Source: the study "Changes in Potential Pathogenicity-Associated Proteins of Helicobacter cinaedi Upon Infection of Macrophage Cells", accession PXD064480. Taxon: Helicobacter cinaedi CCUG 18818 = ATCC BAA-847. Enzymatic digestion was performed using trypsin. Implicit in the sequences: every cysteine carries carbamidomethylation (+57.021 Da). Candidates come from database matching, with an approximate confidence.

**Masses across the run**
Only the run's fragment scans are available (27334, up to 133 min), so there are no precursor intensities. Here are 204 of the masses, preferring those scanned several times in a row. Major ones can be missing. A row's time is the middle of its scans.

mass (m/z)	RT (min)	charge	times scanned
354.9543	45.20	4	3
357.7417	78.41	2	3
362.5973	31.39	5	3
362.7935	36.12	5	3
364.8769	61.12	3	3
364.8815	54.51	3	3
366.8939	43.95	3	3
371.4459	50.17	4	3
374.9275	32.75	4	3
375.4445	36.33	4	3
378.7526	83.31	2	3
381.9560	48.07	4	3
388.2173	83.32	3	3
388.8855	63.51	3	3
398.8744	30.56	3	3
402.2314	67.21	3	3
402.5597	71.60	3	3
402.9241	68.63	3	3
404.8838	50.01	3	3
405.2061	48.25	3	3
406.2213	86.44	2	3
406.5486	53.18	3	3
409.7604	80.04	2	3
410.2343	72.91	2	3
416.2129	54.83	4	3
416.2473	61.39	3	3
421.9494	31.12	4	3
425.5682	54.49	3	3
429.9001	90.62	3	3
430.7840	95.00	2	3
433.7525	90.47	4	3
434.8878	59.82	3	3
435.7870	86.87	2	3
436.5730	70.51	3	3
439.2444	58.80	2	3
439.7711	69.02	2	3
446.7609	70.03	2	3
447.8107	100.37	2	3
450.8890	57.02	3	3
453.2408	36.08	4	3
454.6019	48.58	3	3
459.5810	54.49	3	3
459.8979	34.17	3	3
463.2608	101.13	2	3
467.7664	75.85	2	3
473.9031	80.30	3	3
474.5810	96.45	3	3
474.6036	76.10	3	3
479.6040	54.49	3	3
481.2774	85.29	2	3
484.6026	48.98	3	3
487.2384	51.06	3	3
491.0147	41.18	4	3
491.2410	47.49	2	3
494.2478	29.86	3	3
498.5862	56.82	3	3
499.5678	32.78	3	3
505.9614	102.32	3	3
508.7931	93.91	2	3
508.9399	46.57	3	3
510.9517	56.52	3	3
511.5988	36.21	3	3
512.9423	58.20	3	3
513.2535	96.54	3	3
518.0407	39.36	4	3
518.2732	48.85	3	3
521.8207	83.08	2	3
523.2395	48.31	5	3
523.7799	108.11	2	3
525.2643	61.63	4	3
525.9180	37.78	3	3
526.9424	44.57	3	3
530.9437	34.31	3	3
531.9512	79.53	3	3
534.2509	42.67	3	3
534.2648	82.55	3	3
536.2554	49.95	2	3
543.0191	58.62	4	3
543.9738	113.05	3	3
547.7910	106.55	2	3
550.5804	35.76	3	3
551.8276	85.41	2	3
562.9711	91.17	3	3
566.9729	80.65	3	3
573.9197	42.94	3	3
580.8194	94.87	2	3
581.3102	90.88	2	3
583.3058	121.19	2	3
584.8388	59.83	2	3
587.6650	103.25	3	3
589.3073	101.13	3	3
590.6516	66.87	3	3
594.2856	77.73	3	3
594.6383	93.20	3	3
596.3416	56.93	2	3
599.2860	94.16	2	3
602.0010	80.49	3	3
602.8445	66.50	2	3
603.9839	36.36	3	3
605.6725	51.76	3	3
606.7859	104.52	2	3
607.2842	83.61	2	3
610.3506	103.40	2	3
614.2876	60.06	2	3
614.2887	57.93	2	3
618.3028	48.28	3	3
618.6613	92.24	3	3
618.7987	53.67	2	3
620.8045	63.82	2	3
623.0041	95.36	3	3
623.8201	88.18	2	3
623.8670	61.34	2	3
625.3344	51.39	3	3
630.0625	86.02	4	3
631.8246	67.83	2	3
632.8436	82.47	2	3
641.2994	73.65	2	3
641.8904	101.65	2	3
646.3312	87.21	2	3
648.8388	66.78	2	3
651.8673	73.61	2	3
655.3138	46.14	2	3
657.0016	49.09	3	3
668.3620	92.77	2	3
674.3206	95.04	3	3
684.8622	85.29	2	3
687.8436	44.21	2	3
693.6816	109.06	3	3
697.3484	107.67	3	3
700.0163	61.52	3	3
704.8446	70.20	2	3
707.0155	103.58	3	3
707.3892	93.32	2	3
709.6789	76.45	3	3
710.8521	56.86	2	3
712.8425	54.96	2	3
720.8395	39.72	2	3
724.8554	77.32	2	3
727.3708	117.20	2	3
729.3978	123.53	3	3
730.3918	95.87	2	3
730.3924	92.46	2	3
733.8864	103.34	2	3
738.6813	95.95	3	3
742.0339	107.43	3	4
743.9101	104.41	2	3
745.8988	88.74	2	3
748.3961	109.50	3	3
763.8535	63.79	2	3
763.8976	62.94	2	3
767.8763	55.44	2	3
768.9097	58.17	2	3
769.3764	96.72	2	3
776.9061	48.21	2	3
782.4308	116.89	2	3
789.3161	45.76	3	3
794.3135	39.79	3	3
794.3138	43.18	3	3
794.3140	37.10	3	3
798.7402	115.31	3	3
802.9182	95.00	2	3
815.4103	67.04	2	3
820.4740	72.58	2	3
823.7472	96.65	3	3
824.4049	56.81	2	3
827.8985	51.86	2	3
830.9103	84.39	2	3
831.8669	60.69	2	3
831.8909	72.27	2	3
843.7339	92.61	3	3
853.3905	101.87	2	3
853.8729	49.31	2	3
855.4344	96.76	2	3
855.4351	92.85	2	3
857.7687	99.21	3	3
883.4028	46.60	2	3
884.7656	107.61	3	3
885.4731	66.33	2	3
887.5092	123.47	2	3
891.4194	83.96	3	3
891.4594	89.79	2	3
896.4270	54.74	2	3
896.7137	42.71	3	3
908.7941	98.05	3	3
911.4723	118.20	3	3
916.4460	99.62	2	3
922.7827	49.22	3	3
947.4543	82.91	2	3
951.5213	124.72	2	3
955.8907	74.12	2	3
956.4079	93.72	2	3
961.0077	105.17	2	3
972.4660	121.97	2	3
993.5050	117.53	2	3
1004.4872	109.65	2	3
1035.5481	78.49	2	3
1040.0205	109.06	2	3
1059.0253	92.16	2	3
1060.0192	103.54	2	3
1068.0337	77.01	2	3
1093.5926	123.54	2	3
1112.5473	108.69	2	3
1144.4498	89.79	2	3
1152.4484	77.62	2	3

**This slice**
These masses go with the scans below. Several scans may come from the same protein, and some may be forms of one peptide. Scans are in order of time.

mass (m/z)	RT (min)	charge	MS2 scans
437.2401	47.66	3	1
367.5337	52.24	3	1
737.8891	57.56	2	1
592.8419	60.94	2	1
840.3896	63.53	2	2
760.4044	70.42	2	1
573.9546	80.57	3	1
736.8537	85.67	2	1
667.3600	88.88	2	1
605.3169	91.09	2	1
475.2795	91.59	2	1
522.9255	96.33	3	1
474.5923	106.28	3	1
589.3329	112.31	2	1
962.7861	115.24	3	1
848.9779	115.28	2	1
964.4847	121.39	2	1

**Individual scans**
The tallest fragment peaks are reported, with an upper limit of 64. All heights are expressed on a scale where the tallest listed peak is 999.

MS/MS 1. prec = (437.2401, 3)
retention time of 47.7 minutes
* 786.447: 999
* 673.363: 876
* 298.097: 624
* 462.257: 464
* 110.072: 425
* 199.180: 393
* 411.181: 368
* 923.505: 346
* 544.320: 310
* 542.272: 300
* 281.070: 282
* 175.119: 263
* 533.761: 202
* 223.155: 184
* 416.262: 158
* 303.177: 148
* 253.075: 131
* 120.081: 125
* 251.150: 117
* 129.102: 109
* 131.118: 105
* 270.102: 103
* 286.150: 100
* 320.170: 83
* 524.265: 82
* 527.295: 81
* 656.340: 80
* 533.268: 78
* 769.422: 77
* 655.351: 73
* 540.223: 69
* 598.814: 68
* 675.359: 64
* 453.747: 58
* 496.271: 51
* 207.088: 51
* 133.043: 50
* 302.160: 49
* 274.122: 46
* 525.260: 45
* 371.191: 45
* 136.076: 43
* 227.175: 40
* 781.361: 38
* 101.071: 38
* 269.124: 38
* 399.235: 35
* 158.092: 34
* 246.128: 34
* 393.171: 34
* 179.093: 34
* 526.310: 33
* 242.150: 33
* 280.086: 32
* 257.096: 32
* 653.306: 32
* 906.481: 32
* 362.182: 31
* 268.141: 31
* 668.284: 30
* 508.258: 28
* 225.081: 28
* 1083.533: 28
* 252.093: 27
Assignments:
175.12 y_1
303.18 y_2
416.26 y_3
544.32 y_4
673.36 y_5
786.45 y_6
923.51 y_7
462.26 y_7^2+
1083.53 y_8
542.27 y_8^2+
598.81 y_9^2+
227.18 b_2
524.27 b_4
158.09 y_1-17
286.15 y_2-17
399.24 y_3-17
526.31 y_4-18
527.30 y_4-17
655.35 y_5-18
656.34 y_5-17
769.42 y_6-17
906.48 y_7-17
453.75 y_7-17^2+
533.27 y_8-18^2+
533.76 y_8-17^2+
199.18 a_2
496.27 a_4
223.16 int(HI-28)
242.15 int(QI)
246.13 int(IC-28)
251.15 int(HI)
270.10 int(CH-28)
274.12 int(IC)
298.10 int(CH)
371.19 int(IEQ)
411.18 int(ICH)
540.22 int(CHIE)
101.07 imm Q
110.07 imm H
133.04 imm C(cam)
What it could be:
  IICHIEQIQR | 0.99
Protein: Ferrochelatase (HCBAA847_0443, A0AAI8MLG6)

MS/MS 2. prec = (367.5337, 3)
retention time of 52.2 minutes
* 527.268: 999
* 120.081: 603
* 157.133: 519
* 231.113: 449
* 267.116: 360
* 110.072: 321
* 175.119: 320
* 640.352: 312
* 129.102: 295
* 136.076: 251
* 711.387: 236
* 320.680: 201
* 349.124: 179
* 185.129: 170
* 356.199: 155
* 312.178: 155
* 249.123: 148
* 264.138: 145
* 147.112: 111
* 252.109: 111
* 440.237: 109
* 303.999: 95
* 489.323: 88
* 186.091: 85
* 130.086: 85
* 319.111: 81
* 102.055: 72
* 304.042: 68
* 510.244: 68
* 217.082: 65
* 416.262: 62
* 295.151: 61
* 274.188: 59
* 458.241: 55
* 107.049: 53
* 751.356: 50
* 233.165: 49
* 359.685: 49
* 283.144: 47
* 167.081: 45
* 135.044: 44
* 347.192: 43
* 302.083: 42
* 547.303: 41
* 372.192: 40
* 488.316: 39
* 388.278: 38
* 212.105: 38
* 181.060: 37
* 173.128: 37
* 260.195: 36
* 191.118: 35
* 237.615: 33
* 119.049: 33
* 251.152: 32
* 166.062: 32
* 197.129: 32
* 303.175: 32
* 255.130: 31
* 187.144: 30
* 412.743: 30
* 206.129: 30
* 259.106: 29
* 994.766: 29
Assignments:
175.12 y_1
312.18 y_2
440.24 y_3
527.27 y_4
264.14 y_4^2+
640.35 y_5
320.68 y_5^2+
711.39 y_6
356.20 y_6^2+
412.74 y_7^2+
295.15 y_2-17
212.11 y_3-17^2+
510.24 y_4-17
255.13 y_4-18^2+
347.19 y_6-18^2+
259.11 b_2-18
372.19 b_3-18
102.06 a_1
249.12 a_2
157.13 int(IA-28)
185.13 int(IA)
110.07 imm H
120.08 imm F
What it could be:
  EFIALSQHR | 0.99
Protein: Uncharacterized protein (HCBAA847_1117, A0AAI8QH31)

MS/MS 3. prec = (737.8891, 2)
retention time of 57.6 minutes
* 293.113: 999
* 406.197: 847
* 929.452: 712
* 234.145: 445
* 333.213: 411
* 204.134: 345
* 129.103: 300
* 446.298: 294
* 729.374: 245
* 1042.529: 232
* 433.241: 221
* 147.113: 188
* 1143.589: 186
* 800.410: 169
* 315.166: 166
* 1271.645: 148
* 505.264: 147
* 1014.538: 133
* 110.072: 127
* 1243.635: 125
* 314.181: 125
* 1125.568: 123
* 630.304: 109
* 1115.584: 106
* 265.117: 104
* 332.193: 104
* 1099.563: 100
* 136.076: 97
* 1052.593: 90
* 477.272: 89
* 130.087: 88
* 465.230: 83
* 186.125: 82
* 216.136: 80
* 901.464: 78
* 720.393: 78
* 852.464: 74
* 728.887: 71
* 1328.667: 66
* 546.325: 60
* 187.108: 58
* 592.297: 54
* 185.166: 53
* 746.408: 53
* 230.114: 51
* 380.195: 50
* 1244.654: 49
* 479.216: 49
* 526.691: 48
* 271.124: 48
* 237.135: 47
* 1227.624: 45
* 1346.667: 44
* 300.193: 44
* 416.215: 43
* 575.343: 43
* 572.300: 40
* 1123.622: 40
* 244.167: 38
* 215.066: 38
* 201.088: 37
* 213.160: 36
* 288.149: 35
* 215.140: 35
Assignments:
147.11 y_1
204.13 y_2
332.19 y_3
433.24 y_4
546.33 y_5
746.41 y_7
288.15 b_2
630.30 b_5
729.37 b_6
800.41 b_7
929.45 b_8
465.23 b_8^2+
1042.53 b_9
1143.59 b_10
572.30 b_10^2+
1271.65 b_11
1328.67 b_12
129.10 y_1-18
130.09 y_1-17
186.13 y_2-18
187.11 y_2-17
314.18 y_3-18
315.17 y_3-17
416.22 y_4-17
271.12 b_2-17
1125.57 b_10-18
1014.54 a_9
1115.58 a_10
728.89 precursor-18^2+
What it could be:
  MRVNEVAEITQGK | 0.99
Protein: Ferrochelatase (HCBAA847_0443, A0AAI8MLG6)

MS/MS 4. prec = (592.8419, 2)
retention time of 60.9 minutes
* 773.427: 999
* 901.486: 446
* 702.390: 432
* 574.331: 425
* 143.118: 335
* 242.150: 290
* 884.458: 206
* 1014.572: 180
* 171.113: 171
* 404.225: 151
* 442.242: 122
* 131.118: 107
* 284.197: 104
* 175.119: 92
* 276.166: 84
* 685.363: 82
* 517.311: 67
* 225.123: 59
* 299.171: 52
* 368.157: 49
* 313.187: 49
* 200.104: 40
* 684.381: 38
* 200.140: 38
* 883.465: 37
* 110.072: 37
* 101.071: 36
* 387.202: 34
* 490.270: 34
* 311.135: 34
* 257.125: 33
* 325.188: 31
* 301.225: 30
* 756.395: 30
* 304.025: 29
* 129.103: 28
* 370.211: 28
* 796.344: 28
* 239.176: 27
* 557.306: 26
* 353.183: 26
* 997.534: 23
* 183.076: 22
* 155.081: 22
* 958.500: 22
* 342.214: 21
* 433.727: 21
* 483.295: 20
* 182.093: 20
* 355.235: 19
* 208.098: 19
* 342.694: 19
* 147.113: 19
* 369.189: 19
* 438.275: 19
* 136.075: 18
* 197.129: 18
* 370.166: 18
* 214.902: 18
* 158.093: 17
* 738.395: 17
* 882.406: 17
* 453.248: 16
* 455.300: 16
Assignments:
175.12 y_1
276.17 y_2
404.23 y_3
517.31 y_4
574.33 y_5
702.39 y_6
773.43 y_7
901.49 y_8
1014.57 y_9
171.11 b_2
284.20 b_3
483.30 b_5
158.09 y_1-17
387.20 y_3-17
557.31 y_5-17
684.38 y_6-18
685.36 y_6-17
342.69 y_6-18^2+
756.40 y_7-17
884.46 y_8-17
442.24 y_8-18^2+
997.53 y_9-17
143.12 a_2
455.30 a_5
200.10 int(QA)
242.15 int(LQ)
257.13 int(AQG)
299.17 int(QGI)
313.19 int(LQA)
355.24 int(ILQ)
370.21 int(AQGI)
101.07 imm Q
What it could be:
  GILQAQGIQTR | 0.99
Protein: Uncharacterized protein (HCBAA847_1117, A0AAI8QH31)

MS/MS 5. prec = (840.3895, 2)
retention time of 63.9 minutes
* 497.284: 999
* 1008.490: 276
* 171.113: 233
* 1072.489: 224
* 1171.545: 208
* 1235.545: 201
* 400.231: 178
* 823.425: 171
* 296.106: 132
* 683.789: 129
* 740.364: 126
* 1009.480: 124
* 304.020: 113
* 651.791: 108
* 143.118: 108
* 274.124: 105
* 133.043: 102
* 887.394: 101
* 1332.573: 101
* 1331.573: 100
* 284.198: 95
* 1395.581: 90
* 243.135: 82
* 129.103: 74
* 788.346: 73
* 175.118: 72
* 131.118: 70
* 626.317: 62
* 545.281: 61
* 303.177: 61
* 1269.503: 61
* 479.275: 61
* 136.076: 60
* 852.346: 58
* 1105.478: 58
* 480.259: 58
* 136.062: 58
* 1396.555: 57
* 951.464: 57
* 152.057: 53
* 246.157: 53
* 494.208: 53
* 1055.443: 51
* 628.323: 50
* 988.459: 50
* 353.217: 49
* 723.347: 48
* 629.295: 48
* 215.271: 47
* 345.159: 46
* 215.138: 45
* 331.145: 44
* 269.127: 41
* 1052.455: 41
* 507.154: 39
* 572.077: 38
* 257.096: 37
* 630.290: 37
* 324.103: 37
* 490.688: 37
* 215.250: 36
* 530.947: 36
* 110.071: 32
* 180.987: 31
Assignments: no ion series assigned
What it could be: unknown

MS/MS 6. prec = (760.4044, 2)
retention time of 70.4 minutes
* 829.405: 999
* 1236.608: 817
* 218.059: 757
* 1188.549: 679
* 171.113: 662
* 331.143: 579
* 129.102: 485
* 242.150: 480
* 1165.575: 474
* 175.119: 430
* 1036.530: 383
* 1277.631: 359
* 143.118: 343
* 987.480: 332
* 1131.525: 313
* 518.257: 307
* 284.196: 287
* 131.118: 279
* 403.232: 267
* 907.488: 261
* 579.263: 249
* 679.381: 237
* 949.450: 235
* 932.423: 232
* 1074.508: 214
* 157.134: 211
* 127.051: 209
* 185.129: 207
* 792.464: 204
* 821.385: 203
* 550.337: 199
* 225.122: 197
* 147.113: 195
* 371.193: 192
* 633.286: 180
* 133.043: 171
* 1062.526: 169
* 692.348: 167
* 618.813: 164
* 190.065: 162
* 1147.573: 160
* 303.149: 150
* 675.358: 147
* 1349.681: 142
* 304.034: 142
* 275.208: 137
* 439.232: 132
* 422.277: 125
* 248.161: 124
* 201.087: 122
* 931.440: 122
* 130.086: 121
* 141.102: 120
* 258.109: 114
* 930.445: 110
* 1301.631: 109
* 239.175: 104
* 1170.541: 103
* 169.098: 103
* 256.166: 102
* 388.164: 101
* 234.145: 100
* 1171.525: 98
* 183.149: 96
Assignments:
147.11 y_1
275.21 y_2
422.28 y_3
550.34 y_4
679.38 y_5
792.46 y_6
907.49 y_7
1036.53 y_8
1165.58 y_9
1236.61 y_10
618.81 y_10^2+
1349.68 y_11
675.36 y_11^2+
171.11 b_2
284.20 b_3
129.10 y_1-18
130.09 y_1-17
1147.57 y_9-18
143.12 a_2
256.17 int(AIA)
371.19 int(IEQ)
What it could be:
  VAIAEEDIEQFKK | 0.99
Protein: Ferrochelatase (HCBAA847_0443, A0AAI8MLG6)

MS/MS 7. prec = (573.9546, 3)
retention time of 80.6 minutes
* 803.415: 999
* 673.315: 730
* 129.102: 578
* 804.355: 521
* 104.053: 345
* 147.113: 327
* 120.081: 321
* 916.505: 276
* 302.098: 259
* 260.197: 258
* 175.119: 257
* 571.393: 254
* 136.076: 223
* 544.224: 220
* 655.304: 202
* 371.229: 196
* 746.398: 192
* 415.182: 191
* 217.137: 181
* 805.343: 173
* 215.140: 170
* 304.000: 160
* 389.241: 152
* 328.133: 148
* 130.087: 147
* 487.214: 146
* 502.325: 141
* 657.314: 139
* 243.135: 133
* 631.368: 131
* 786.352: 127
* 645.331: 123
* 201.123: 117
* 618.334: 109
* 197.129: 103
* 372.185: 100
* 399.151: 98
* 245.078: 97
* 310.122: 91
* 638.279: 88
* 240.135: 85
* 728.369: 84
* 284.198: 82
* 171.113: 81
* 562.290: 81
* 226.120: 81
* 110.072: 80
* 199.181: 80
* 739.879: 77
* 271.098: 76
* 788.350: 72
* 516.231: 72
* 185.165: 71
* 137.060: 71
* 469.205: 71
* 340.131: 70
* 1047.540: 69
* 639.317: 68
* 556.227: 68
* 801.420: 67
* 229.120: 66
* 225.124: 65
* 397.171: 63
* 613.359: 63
Assignments:
147.11 y_1
260.20 y_2
389.24 y_3
502.33 y_4
631.37 y_5
746.40 y_6
803.42 y_7
916.51 y_8
1047.54 y_9
372.19 b_3
487.21 b_4
673.32 b_6
804.36 b_7
129.10 y_1-18
130.09 y_1-17
371.23 y_3-18
613.36 y_5-18
240.14 b_2-17
469.21 b_4-18
655.30 b_6-18
786.35 b_7-18
657.31 b_12-18^2+
171.11 int(IG)
215.14 int(EI-28)
225.12 int(EI-18)
243.14 int(EI)
245.08 int(DE)
302.10 int(GDE)
415.18 int(IGDE)
104.05 imm M
What it could be:
  KQDDSVMIGDEIEIK | 0.99
Protein: Translational regulator CsrA (csrA, A0AAI8MMP2)

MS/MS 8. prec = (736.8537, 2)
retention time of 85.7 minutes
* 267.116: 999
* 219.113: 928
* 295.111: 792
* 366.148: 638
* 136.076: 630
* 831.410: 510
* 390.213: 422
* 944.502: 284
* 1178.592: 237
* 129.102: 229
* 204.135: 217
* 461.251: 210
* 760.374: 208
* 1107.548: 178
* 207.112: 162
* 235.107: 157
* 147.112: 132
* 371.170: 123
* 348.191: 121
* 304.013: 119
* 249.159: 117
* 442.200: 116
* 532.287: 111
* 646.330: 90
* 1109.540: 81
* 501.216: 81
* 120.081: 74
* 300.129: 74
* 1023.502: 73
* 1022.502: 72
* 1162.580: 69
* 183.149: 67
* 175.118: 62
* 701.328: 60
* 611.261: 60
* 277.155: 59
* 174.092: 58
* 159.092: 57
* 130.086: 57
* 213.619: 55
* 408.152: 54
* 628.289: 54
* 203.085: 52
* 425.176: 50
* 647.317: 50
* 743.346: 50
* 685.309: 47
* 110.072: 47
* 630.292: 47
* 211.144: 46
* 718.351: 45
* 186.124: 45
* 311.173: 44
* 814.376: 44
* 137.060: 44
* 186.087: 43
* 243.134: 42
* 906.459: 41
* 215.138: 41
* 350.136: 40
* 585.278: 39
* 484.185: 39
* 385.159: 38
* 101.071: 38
Assignments:
147.11 y_1
204.14 y_2
390.21 y_3
461.25 y_4
532.29 y_5
646.33 y_6
760.37 y_7
831.41 y_8
944.50 y_9
1107.55 y_10
1178.59 y_11
295.11 b_2
366.15 b_3
129.10 y_1-18
130.09 y_1-17
186.12 y_2-18
743.35 y_7-17
814.38 y_8-17
267.12 a_2
186.09 int(AN)
203.09 int(MA)
207.11 int(AY-28)
235.11 int(AY)
249.16 int(YI-28)
277.16 int(YI)
300.13 int(ANN)
348.19 int(AYI)
136.08 imm Y
159.09 imm W
What it could be:
  YMAYIANNAAWGK | 0.99
Protein: Ferrochelatase (HCBAA847_0443, A0AAI8MLG6)

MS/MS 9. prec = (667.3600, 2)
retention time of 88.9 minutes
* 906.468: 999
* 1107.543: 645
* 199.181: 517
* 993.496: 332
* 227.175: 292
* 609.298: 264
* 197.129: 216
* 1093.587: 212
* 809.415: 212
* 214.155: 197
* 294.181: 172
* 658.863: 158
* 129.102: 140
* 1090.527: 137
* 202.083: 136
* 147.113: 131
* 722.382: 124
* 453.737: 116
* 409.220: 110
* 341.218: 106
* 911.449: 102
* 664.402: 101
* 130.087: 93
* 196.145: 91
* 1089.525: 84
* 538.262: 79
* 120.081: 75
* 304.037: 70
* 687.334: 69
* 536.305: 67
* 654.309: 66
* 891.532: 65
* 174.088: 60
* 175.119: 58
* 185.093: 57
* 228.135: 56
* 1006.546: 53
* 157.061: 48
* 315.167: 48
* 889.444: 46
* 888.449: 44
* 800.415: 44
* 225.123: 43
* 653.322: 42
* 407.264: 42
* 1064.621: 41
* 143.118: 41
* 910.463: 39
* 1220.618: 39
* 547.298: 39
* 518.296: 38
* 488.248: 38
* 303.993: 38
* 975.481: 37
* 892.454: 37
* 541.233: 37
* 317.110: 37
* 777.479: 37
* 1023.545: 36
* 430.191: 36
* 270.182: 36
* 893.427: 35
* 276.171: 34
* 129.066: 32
Assignments:
175.12 y_1
409.22 y_3
538.26 y_4
609.30 y_5
722.38 y_6
809.42 y_7
906.47 y_8
453.74 y_8^2+
993.50 y_9
1107.54 y_10
1220.62 y_11
227.18 b_2
341.22 b_3
888.45 y_8-18
889.44 y_8-17
975.48 y_9-18
488.25 y_9-18^2+
1089.53 y_10-18
199.18 a_2
174.09 int(NS-28)
185.09 int(SP)
202.08 int(NS)
228.14 int(LN)
315.17 int(LNS)
120.08 imm F
What it could be:
  LLNSPSIAEFSR | 0.99
Protein: Ferrochelatase (HCBAA847_0443, A0AAI8MLG6)
Likely also present: QLSDNLKEIFK (2+, m/z 667.87): y_1 147.11, y_2 294.18, y_3 407.26, y_4 536.31, y_5 664.40, y_7 891.53, y_9 1093.59

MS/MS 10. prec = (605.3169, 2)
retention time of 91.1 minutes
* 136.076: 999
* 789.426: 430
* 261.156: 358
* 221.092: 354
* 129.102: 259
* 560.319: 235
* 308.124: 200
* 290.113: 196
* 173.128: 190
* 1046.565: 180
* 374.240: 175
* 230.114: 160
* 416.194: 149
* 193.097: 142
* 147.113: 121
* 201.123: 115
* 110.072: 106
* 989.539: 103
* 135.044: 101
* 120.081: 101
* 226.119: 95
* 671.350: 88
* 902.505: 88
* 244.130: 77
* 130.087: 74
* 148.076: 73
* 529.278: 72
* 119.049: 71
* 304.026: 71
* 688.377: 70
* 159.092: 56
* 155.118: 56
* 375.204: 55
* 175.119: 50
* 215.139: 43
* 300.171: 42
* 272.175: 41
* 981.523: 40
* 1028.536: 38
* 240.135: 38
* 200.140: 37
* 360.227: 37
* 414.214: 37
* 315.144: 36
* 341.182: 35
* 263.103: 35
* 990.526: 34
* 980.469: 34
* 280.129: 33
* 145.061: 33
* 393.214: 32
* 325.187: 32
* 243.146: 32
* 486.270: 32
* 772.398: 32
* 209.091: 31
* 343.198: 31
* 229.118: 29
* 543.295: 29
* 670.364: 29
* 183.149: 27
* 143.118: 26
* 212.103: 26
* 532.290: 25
Assignments:
147.11 y_1
261.16 y_2
374.24 y_3
560.32 y_4
688.38 y_5
789.43 y_6
902.51 y_7
989.54 y_8
1046.57 y_9
221.09 b_2
308.12 b_3
129.10 y_1-18
130.09 y_1-17
243.15 y_2-18
244.13 y_2-17
543.30 y_4-17
671.35 y_5-17
772.40 y_6-17
486.27 y_8-18^2+
290.11 b_3-18
193.10 a_2
280.13 a_3
145.06 int(GS)
173.13 int(SI-28)
201.12 int(SI)
212.10 int(TQ-18)
215.14 int(IT)
230.11 int(TQ)
272.18 int(WL-28)
300.17 int(WL)
315.14 int(QW)
325.19 int(ITQ-18)
343.20 int(ITQ)
414.21 int(WLN)
416.19 int(TQW)
529.28 int(ITQW)
136.08 imm Y
159.09 imm W
What it could be:
  YGSITQWLNK | 0.99
Protein: Uncharacterized protein (HCBAA847_1117, A0AAI8QH31)

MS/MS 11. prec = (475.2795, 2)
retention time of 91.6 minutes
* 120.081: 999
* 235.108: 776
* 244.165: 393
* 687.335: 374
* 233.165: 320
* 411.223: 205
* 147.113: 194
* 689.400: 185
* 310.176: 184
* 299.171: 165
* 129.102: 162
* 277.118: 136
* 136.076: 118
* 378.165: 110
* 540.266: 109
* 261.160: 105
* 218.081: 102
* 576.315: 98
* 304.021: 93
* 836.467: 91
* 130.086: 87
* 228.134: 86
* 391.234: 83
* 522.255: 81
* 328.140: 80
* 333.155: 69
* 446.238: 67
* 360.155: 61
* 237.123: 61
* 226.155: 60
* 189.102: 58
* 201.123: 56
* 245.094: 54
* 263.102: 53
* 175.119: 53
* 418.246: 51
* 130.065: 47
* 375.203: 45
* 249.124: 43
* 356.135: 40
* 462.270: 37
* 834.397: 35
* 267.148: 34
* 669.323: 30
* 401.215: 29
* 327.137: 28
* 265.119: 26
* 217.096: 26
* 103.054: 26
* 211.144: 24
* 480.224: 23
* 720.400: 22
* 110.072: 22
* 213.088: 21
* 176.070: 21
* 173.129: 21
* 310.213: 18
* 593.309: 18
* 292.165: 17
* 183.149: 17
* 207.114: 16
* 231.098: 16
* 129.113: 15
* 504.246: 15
Assignments:
147.11 y_1
244.17 y_2
391.23 y_3
462.27 y_4
576.32 y_5
689.40 y_6
836.47 y_7
261.16 b_2
129.10 y_1-18
130.09 y_1-17
226.16 y_2-18
233.17 a_2
299.17 int(LNA)
333.16 int(NAF)
375.20 int(FLN)
446.24 int(FLNA)
120.08 imm F
What it could be:
  IFLNAFPK | 0.99
Protein: Uncharacterized protein (HCBAA847_1117, A0AAI8QH31)

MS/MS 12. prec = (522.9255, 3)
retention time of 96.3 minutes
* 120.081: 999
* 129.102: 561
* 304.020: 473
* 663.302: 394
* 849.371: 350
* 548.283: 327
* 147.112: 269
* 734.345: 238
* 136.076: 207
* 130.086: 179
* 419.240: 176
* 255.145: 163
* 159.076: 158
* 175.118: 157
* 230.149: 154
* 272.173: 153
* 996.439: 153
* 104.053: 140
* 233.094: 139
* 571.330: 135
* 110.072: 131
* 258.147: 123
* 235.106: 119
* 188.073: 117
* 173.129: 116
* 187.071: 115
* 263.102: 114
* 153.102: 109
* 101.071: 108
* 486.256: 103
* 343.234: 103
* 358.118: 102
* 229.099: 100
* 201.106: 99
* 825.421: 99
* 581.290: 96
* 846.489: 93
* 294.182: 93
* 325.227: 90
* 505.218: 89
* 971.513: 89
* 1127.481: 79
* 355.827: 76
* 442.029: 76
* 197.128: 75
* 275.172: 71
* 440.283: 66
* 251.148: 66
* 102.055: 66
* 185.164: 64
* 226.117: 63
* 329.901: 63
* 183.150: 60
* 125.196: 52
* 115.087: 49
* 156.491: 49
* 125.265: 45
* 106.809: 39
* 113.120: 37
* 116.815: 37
Assignments: no ion series assigned
What it could be: unidentified

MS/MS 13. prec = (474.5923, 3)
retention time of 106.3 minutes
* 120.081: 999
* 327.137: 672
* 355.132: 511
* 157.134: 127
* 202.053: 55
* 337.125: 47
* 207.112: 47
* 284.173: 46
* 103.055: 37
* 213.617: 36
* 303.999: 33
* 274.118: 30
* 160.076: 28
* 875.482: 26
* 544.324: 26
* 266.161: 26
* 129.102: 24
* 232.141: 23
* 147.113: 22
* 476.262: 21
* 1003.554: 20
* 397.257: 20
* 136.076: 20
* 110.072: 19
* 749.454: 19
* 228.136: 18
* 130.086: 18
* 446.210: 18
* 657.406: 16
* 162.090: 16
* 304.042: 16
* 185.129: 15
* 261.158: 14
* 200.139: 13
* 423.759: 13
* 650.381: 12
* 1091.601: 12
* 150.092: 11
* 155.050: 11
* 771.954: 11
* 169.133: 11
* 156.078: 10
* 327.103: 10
Assignments:
147.11 y_1
284.17 y_2
397.26 y_3
544.32 y_4
657.41 y_5
875.48 y_7
1003.55 y_9
185.13 b_2
129.10 y_1-18
130.09 y_1-17
266.16 y_2-18
157.13 a_2
261.16 int(IF)
110.07 imm H
120.08 imm F
What it could be:
  AIFSGASMLFIHK | 0.99
Protein: indole-3-glycerol-phosphate synthase (HCBAA847_0133, A0AAI8QG73)

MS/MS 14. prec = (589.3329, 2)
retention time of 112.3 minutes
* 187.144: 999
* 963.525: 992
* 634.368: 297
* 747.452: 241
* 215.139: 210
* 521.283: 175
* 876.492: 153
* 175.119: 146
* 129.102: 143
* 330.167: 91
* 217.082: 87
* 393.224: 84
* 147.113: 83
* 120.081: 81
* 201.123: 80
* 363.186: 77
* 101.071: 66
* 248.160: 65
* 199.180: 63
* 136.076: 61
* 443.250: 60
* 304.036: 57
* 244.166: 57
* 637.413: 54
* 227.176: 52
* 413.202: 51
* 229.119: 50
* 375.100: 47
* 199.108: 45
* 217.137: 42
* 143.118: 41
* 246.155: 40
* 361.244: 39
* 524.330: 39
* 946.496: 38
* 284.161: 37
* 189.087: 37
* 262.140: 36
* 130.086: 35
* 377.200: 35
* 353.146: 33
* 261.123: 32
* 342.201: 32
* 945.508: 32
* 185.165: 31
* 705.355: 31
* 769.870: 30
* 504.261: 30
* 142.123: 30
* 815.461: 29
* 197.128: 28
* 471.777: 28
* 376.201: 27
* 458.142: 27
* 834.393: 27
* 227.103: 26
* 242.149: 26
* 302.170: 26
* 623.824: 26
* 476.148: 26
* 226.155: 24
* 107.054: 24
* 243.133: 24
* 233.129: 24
Assignments:
175.12 y_1
246.16 y_2
393.22 y_3
521.28 y_4
634.37 y_5
747.45 y_6
876.49 y_7
963.53 y_8
215.14 b_2
302.17 b_3
376.20 y_3-17
504.26 y_4-17
945.51 y_8-18
946.50 y_8-17
197.13 b_2-18
284.16 b_3-18
413.20 b_4-18
187.14 a_2
189.09 int(SE-28)
199.18 int(LL-28)
201.12 int(LS)
217.08 int(SE)
227.18 int(LL)
242.15 int(LQ)
243.13 int(EL)
330.17 int(LSE)
443.25 int(LSEL)
101.07 imm Q
120.08 imm F
What it could be:
  TLSELLQFAR | 0.99
Protein: indole-3-glycerol-phosphate synthase (HCBAA847_0133, A0AAI8QG73)

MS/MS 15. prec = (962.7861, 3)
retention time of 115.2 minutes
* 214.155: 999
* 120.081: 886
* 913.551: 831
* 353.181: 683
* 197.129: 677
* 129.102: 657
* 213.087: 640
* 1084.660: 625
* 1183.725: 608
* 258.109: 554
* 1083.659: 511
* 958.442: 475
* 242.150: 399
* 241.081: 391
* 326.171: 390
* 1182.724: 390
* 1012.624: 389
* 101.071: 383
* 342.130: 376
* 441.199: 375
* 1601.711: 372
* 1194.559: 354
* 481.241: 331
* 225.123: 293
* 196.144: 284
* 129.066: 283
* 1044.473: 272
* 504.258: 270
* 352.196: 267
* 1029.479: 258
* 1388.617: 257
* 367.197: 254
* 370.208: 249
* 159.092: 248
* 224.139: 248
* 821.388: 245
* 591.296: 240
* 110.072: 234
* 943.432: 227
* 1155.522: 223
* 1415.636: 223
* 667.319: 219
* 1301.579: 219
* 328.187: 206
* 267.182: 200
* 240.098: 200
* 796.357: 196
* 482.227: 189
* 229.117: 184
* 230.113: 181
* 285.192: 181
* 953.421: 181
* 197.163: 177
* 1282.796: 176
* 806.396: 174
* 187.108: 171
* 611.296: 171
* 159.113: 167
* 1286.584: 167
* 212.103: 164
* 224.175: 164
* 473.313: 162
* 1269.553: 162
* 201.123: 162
Assignments:
591.30 y_5
821.39 y_7
958.44 y_8
1029.48 y_9
1286.58 y_11
1415.64 y_12
1601.71 y_13
1194.56 y_20^2+
242.15 b_2
370.21 b_3
201.12 y_2-18
1269.55 y_11-17
224.14 b_2-18
225.12 b_2-17
352.20 b_3-18
353.18 b_3-17
481.24 b_4-18
482.23 b_4-17
806.40 b_7-18
1155.52 b_10-17
101.07 a_1
214.16 a_2
213.09 int(PD)
229.12 int(DL)
230.11 int(QE-28)
240.10 int(QE-18)
258.11 int(QE)
326.17 int(PDL)
342.13 int(EPD)
110.07 imm H
120.08 imm F
159.09 imm W
What it could be:
  QIQEPDLFSNLWEQEAHTEKEDSL | 0.90
Protein: Ferrochelatase (HCBAA847_0443, A0AAI8MLG6)

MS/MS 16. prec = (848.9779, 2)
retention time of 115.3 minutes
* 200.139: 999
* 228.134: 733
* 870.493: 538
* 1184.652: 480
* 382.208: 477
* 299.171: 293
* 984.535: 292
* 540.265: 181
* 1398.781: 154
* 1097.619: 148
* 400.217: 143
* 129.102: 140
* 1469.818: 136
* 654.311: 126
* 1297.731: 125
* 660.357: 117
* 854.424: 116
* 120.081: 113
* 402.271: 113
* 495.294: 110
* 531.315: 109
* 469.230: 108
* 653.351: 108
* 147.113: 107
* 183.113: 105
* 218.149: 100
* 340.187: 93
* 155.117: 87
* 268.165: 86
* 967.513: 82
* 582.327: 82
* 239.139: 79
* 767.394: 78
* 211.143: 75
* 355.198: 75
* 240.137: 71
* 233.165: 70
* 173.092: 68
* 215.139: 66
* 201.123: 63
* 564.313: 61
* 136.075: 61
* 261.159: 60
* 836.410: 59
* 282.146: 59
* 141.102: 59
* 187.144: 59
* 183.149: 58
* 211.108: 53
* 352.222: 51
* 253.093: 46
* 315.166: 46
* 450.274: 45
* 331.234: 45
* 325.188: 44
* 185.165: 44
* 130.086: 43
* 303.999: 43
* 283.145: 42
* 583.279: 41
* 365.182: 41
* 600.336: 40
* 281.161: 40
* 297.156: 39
Assignments:
147.11 y_1
218.15 y_2
331.23 y_3
402.27 y_4
531.32 y_5
660.36 y_6
870.49 y_8
984.54 y_9
1097.62 y_10
1184.65 y_11
1297.73 y_12
1398.78 y_13
1469.82 y_14
228.13 b_2
299.17 b_3
400.22 b_4
600.34 b_6
129.10 y_1-18
130.09 y_1-17
201.12 y_2-17
967.51 y_9-17
211.11 b_2-17
281.16 b_3-18
282.15 b_3-17
382.21 b_4-18
495.29 b_5-18
582.33 b_6-18
200.14 a_2
173.09 int(AT)
183.15 int(PI-28)
187.14 int(TI-28)
211.14 int(PI)
215.14 int(TI)
297.16 int(SLN-18)
315.17 int(SLN)
325.19 int(LNP)
340.19 int(PIE)
469.23 int(PIEE)
540.27 int(PIEEA)
653.35 int(PIEEAI)
What it could be:
  NIATISLNPIEEAIAK | 0.99
Protein: Ferrochelatase (HCBAA847_0443, A0AAI8MLG6)

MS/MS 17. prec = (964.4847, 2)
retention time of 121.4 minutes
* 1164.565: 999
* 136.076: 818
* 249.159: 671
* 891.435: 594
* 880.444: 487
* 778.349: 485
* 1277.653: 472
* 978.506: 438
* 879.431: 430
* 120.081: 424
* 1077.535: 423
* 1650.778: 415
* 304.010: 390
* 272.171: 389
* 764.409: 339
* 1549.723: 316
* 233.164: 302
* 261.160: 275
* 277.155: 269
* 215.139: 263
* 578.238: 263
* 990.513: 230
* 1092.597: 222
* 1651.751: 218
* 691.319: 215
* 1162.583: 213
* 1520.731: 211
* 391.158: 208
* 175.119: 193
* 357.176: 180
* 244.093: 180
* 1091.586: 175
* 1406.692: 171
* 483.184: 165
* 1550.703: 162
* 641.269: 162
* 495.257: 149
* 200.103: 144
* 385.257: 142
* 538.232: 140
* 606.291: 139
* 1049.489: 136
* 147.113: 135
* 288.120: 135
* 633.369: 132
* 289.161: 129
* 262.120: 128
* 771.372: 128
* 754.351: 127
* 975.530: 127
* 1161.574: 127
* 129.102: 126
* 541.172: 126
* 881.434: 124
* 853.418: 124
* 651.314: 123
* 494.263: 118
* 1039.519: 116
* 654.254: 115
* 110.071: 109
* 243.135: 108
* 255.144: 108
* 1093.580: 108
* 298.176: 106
Assignments:
175.12 y_1
289.16 y_2
578.24 y_4
691.32 y_5
778.35 y_6
891.44 y_7
1077.54 y_9
1164.57 y_10
1277.65 y_11
1406.69 y_12
1520.73 y_13
261.16 b_2
651.31 b_5
1650.78 y_14-17
233.16 a_2
357.18 int(NEL)
391.16 int(FNE)
538.23 int(FFNE)
120.08 imm F
What it could be:
  IFFNELSSVLSLCENR | 0.99
Protein: Ferrochelatase (HCBAA847_0443, A0AAI8MLG6)

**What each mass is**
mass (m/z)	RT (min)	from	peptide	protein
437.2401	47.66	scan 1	IICHIEQIQR	Ferrochelatase (A0AAI8MLG6)
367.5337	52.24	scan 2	EFIALSQHR	Uncharacterized protein (A0AAI8QH31)
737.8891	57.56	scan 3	MRVNEVAEITQGK	Ferrochelatase (A0AAI8MLG6)
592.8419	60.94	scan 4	GILQAQGIQTR	Uncharacterized protein (A0AAI8QH31)
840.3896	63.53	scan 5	unknown	-
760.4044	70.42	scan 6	VAIAEEDIEQFKK	Ferrochelatase (A0AAI8MLG6)
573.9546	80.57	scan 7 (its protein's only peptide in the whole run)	KQDDSVMIGDEIEIK	csrA (rests on one peptide)
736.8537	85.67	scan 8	YMAYIANNAAWGK	Ferrochelatase (A0AAI8MLG6)
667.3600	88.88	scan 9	LLNSPSIAEFSR	Ferrochelatase (A0AAI8MLG6)
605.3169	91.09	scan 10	YGSITQWLNK	Uncharacterized protein (A0AAI8QH31)
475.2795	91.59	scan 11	IFLNAFPK	Uncharacterized protein (A0AAI8QH31)
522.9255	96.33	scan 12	unknown	-
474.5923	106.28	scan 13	AIFSGASMLFIHK	indole-3-glycerol-phosphate synthase (A0AAI8QG73)
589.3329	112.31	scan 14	TLSELLQFAR	indole-3-glycerol-phosphate synthase (A0AAI8QG73)
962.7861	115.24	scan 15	QIQEPDLFSNLWEQEAHTEKEDSL	Ferrochelatase (A0AAI8MLG6)
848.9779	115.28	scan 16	NIATISLNPIEEAIAK	Ferrochelatase (A0AAI8MLG6)
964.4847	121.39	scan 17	IFFNELSSVLSLCENR	Ferrochelatase (A0AAI8MLG6)

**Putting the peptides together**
- Scans 1, 3, 6, 8, 9, 15, 16 and 17: 8 peptides of Ferrochelatase (HCBAA847_0443, A0AAI8MLG6). These scans cover residues 1-35, 96-111, 191-206, 241-266 and 326-349 of its 349 residues.
- Scans 2, 4, 10 and 11: 4 peptides of Uncharacterized protein (HCBAA847_1117, A0AAI8QH31). These scans cover residues 5-15, 38-56 and 129-136 of its 187 residues.
- Scans 13 and 14: 2 peptides of indole-3-glycerol-phosphate synthase (HCBAA847_0133, A0AAI8QG73). These scans cover residues 184-193 and 212-224 of its 264 residues.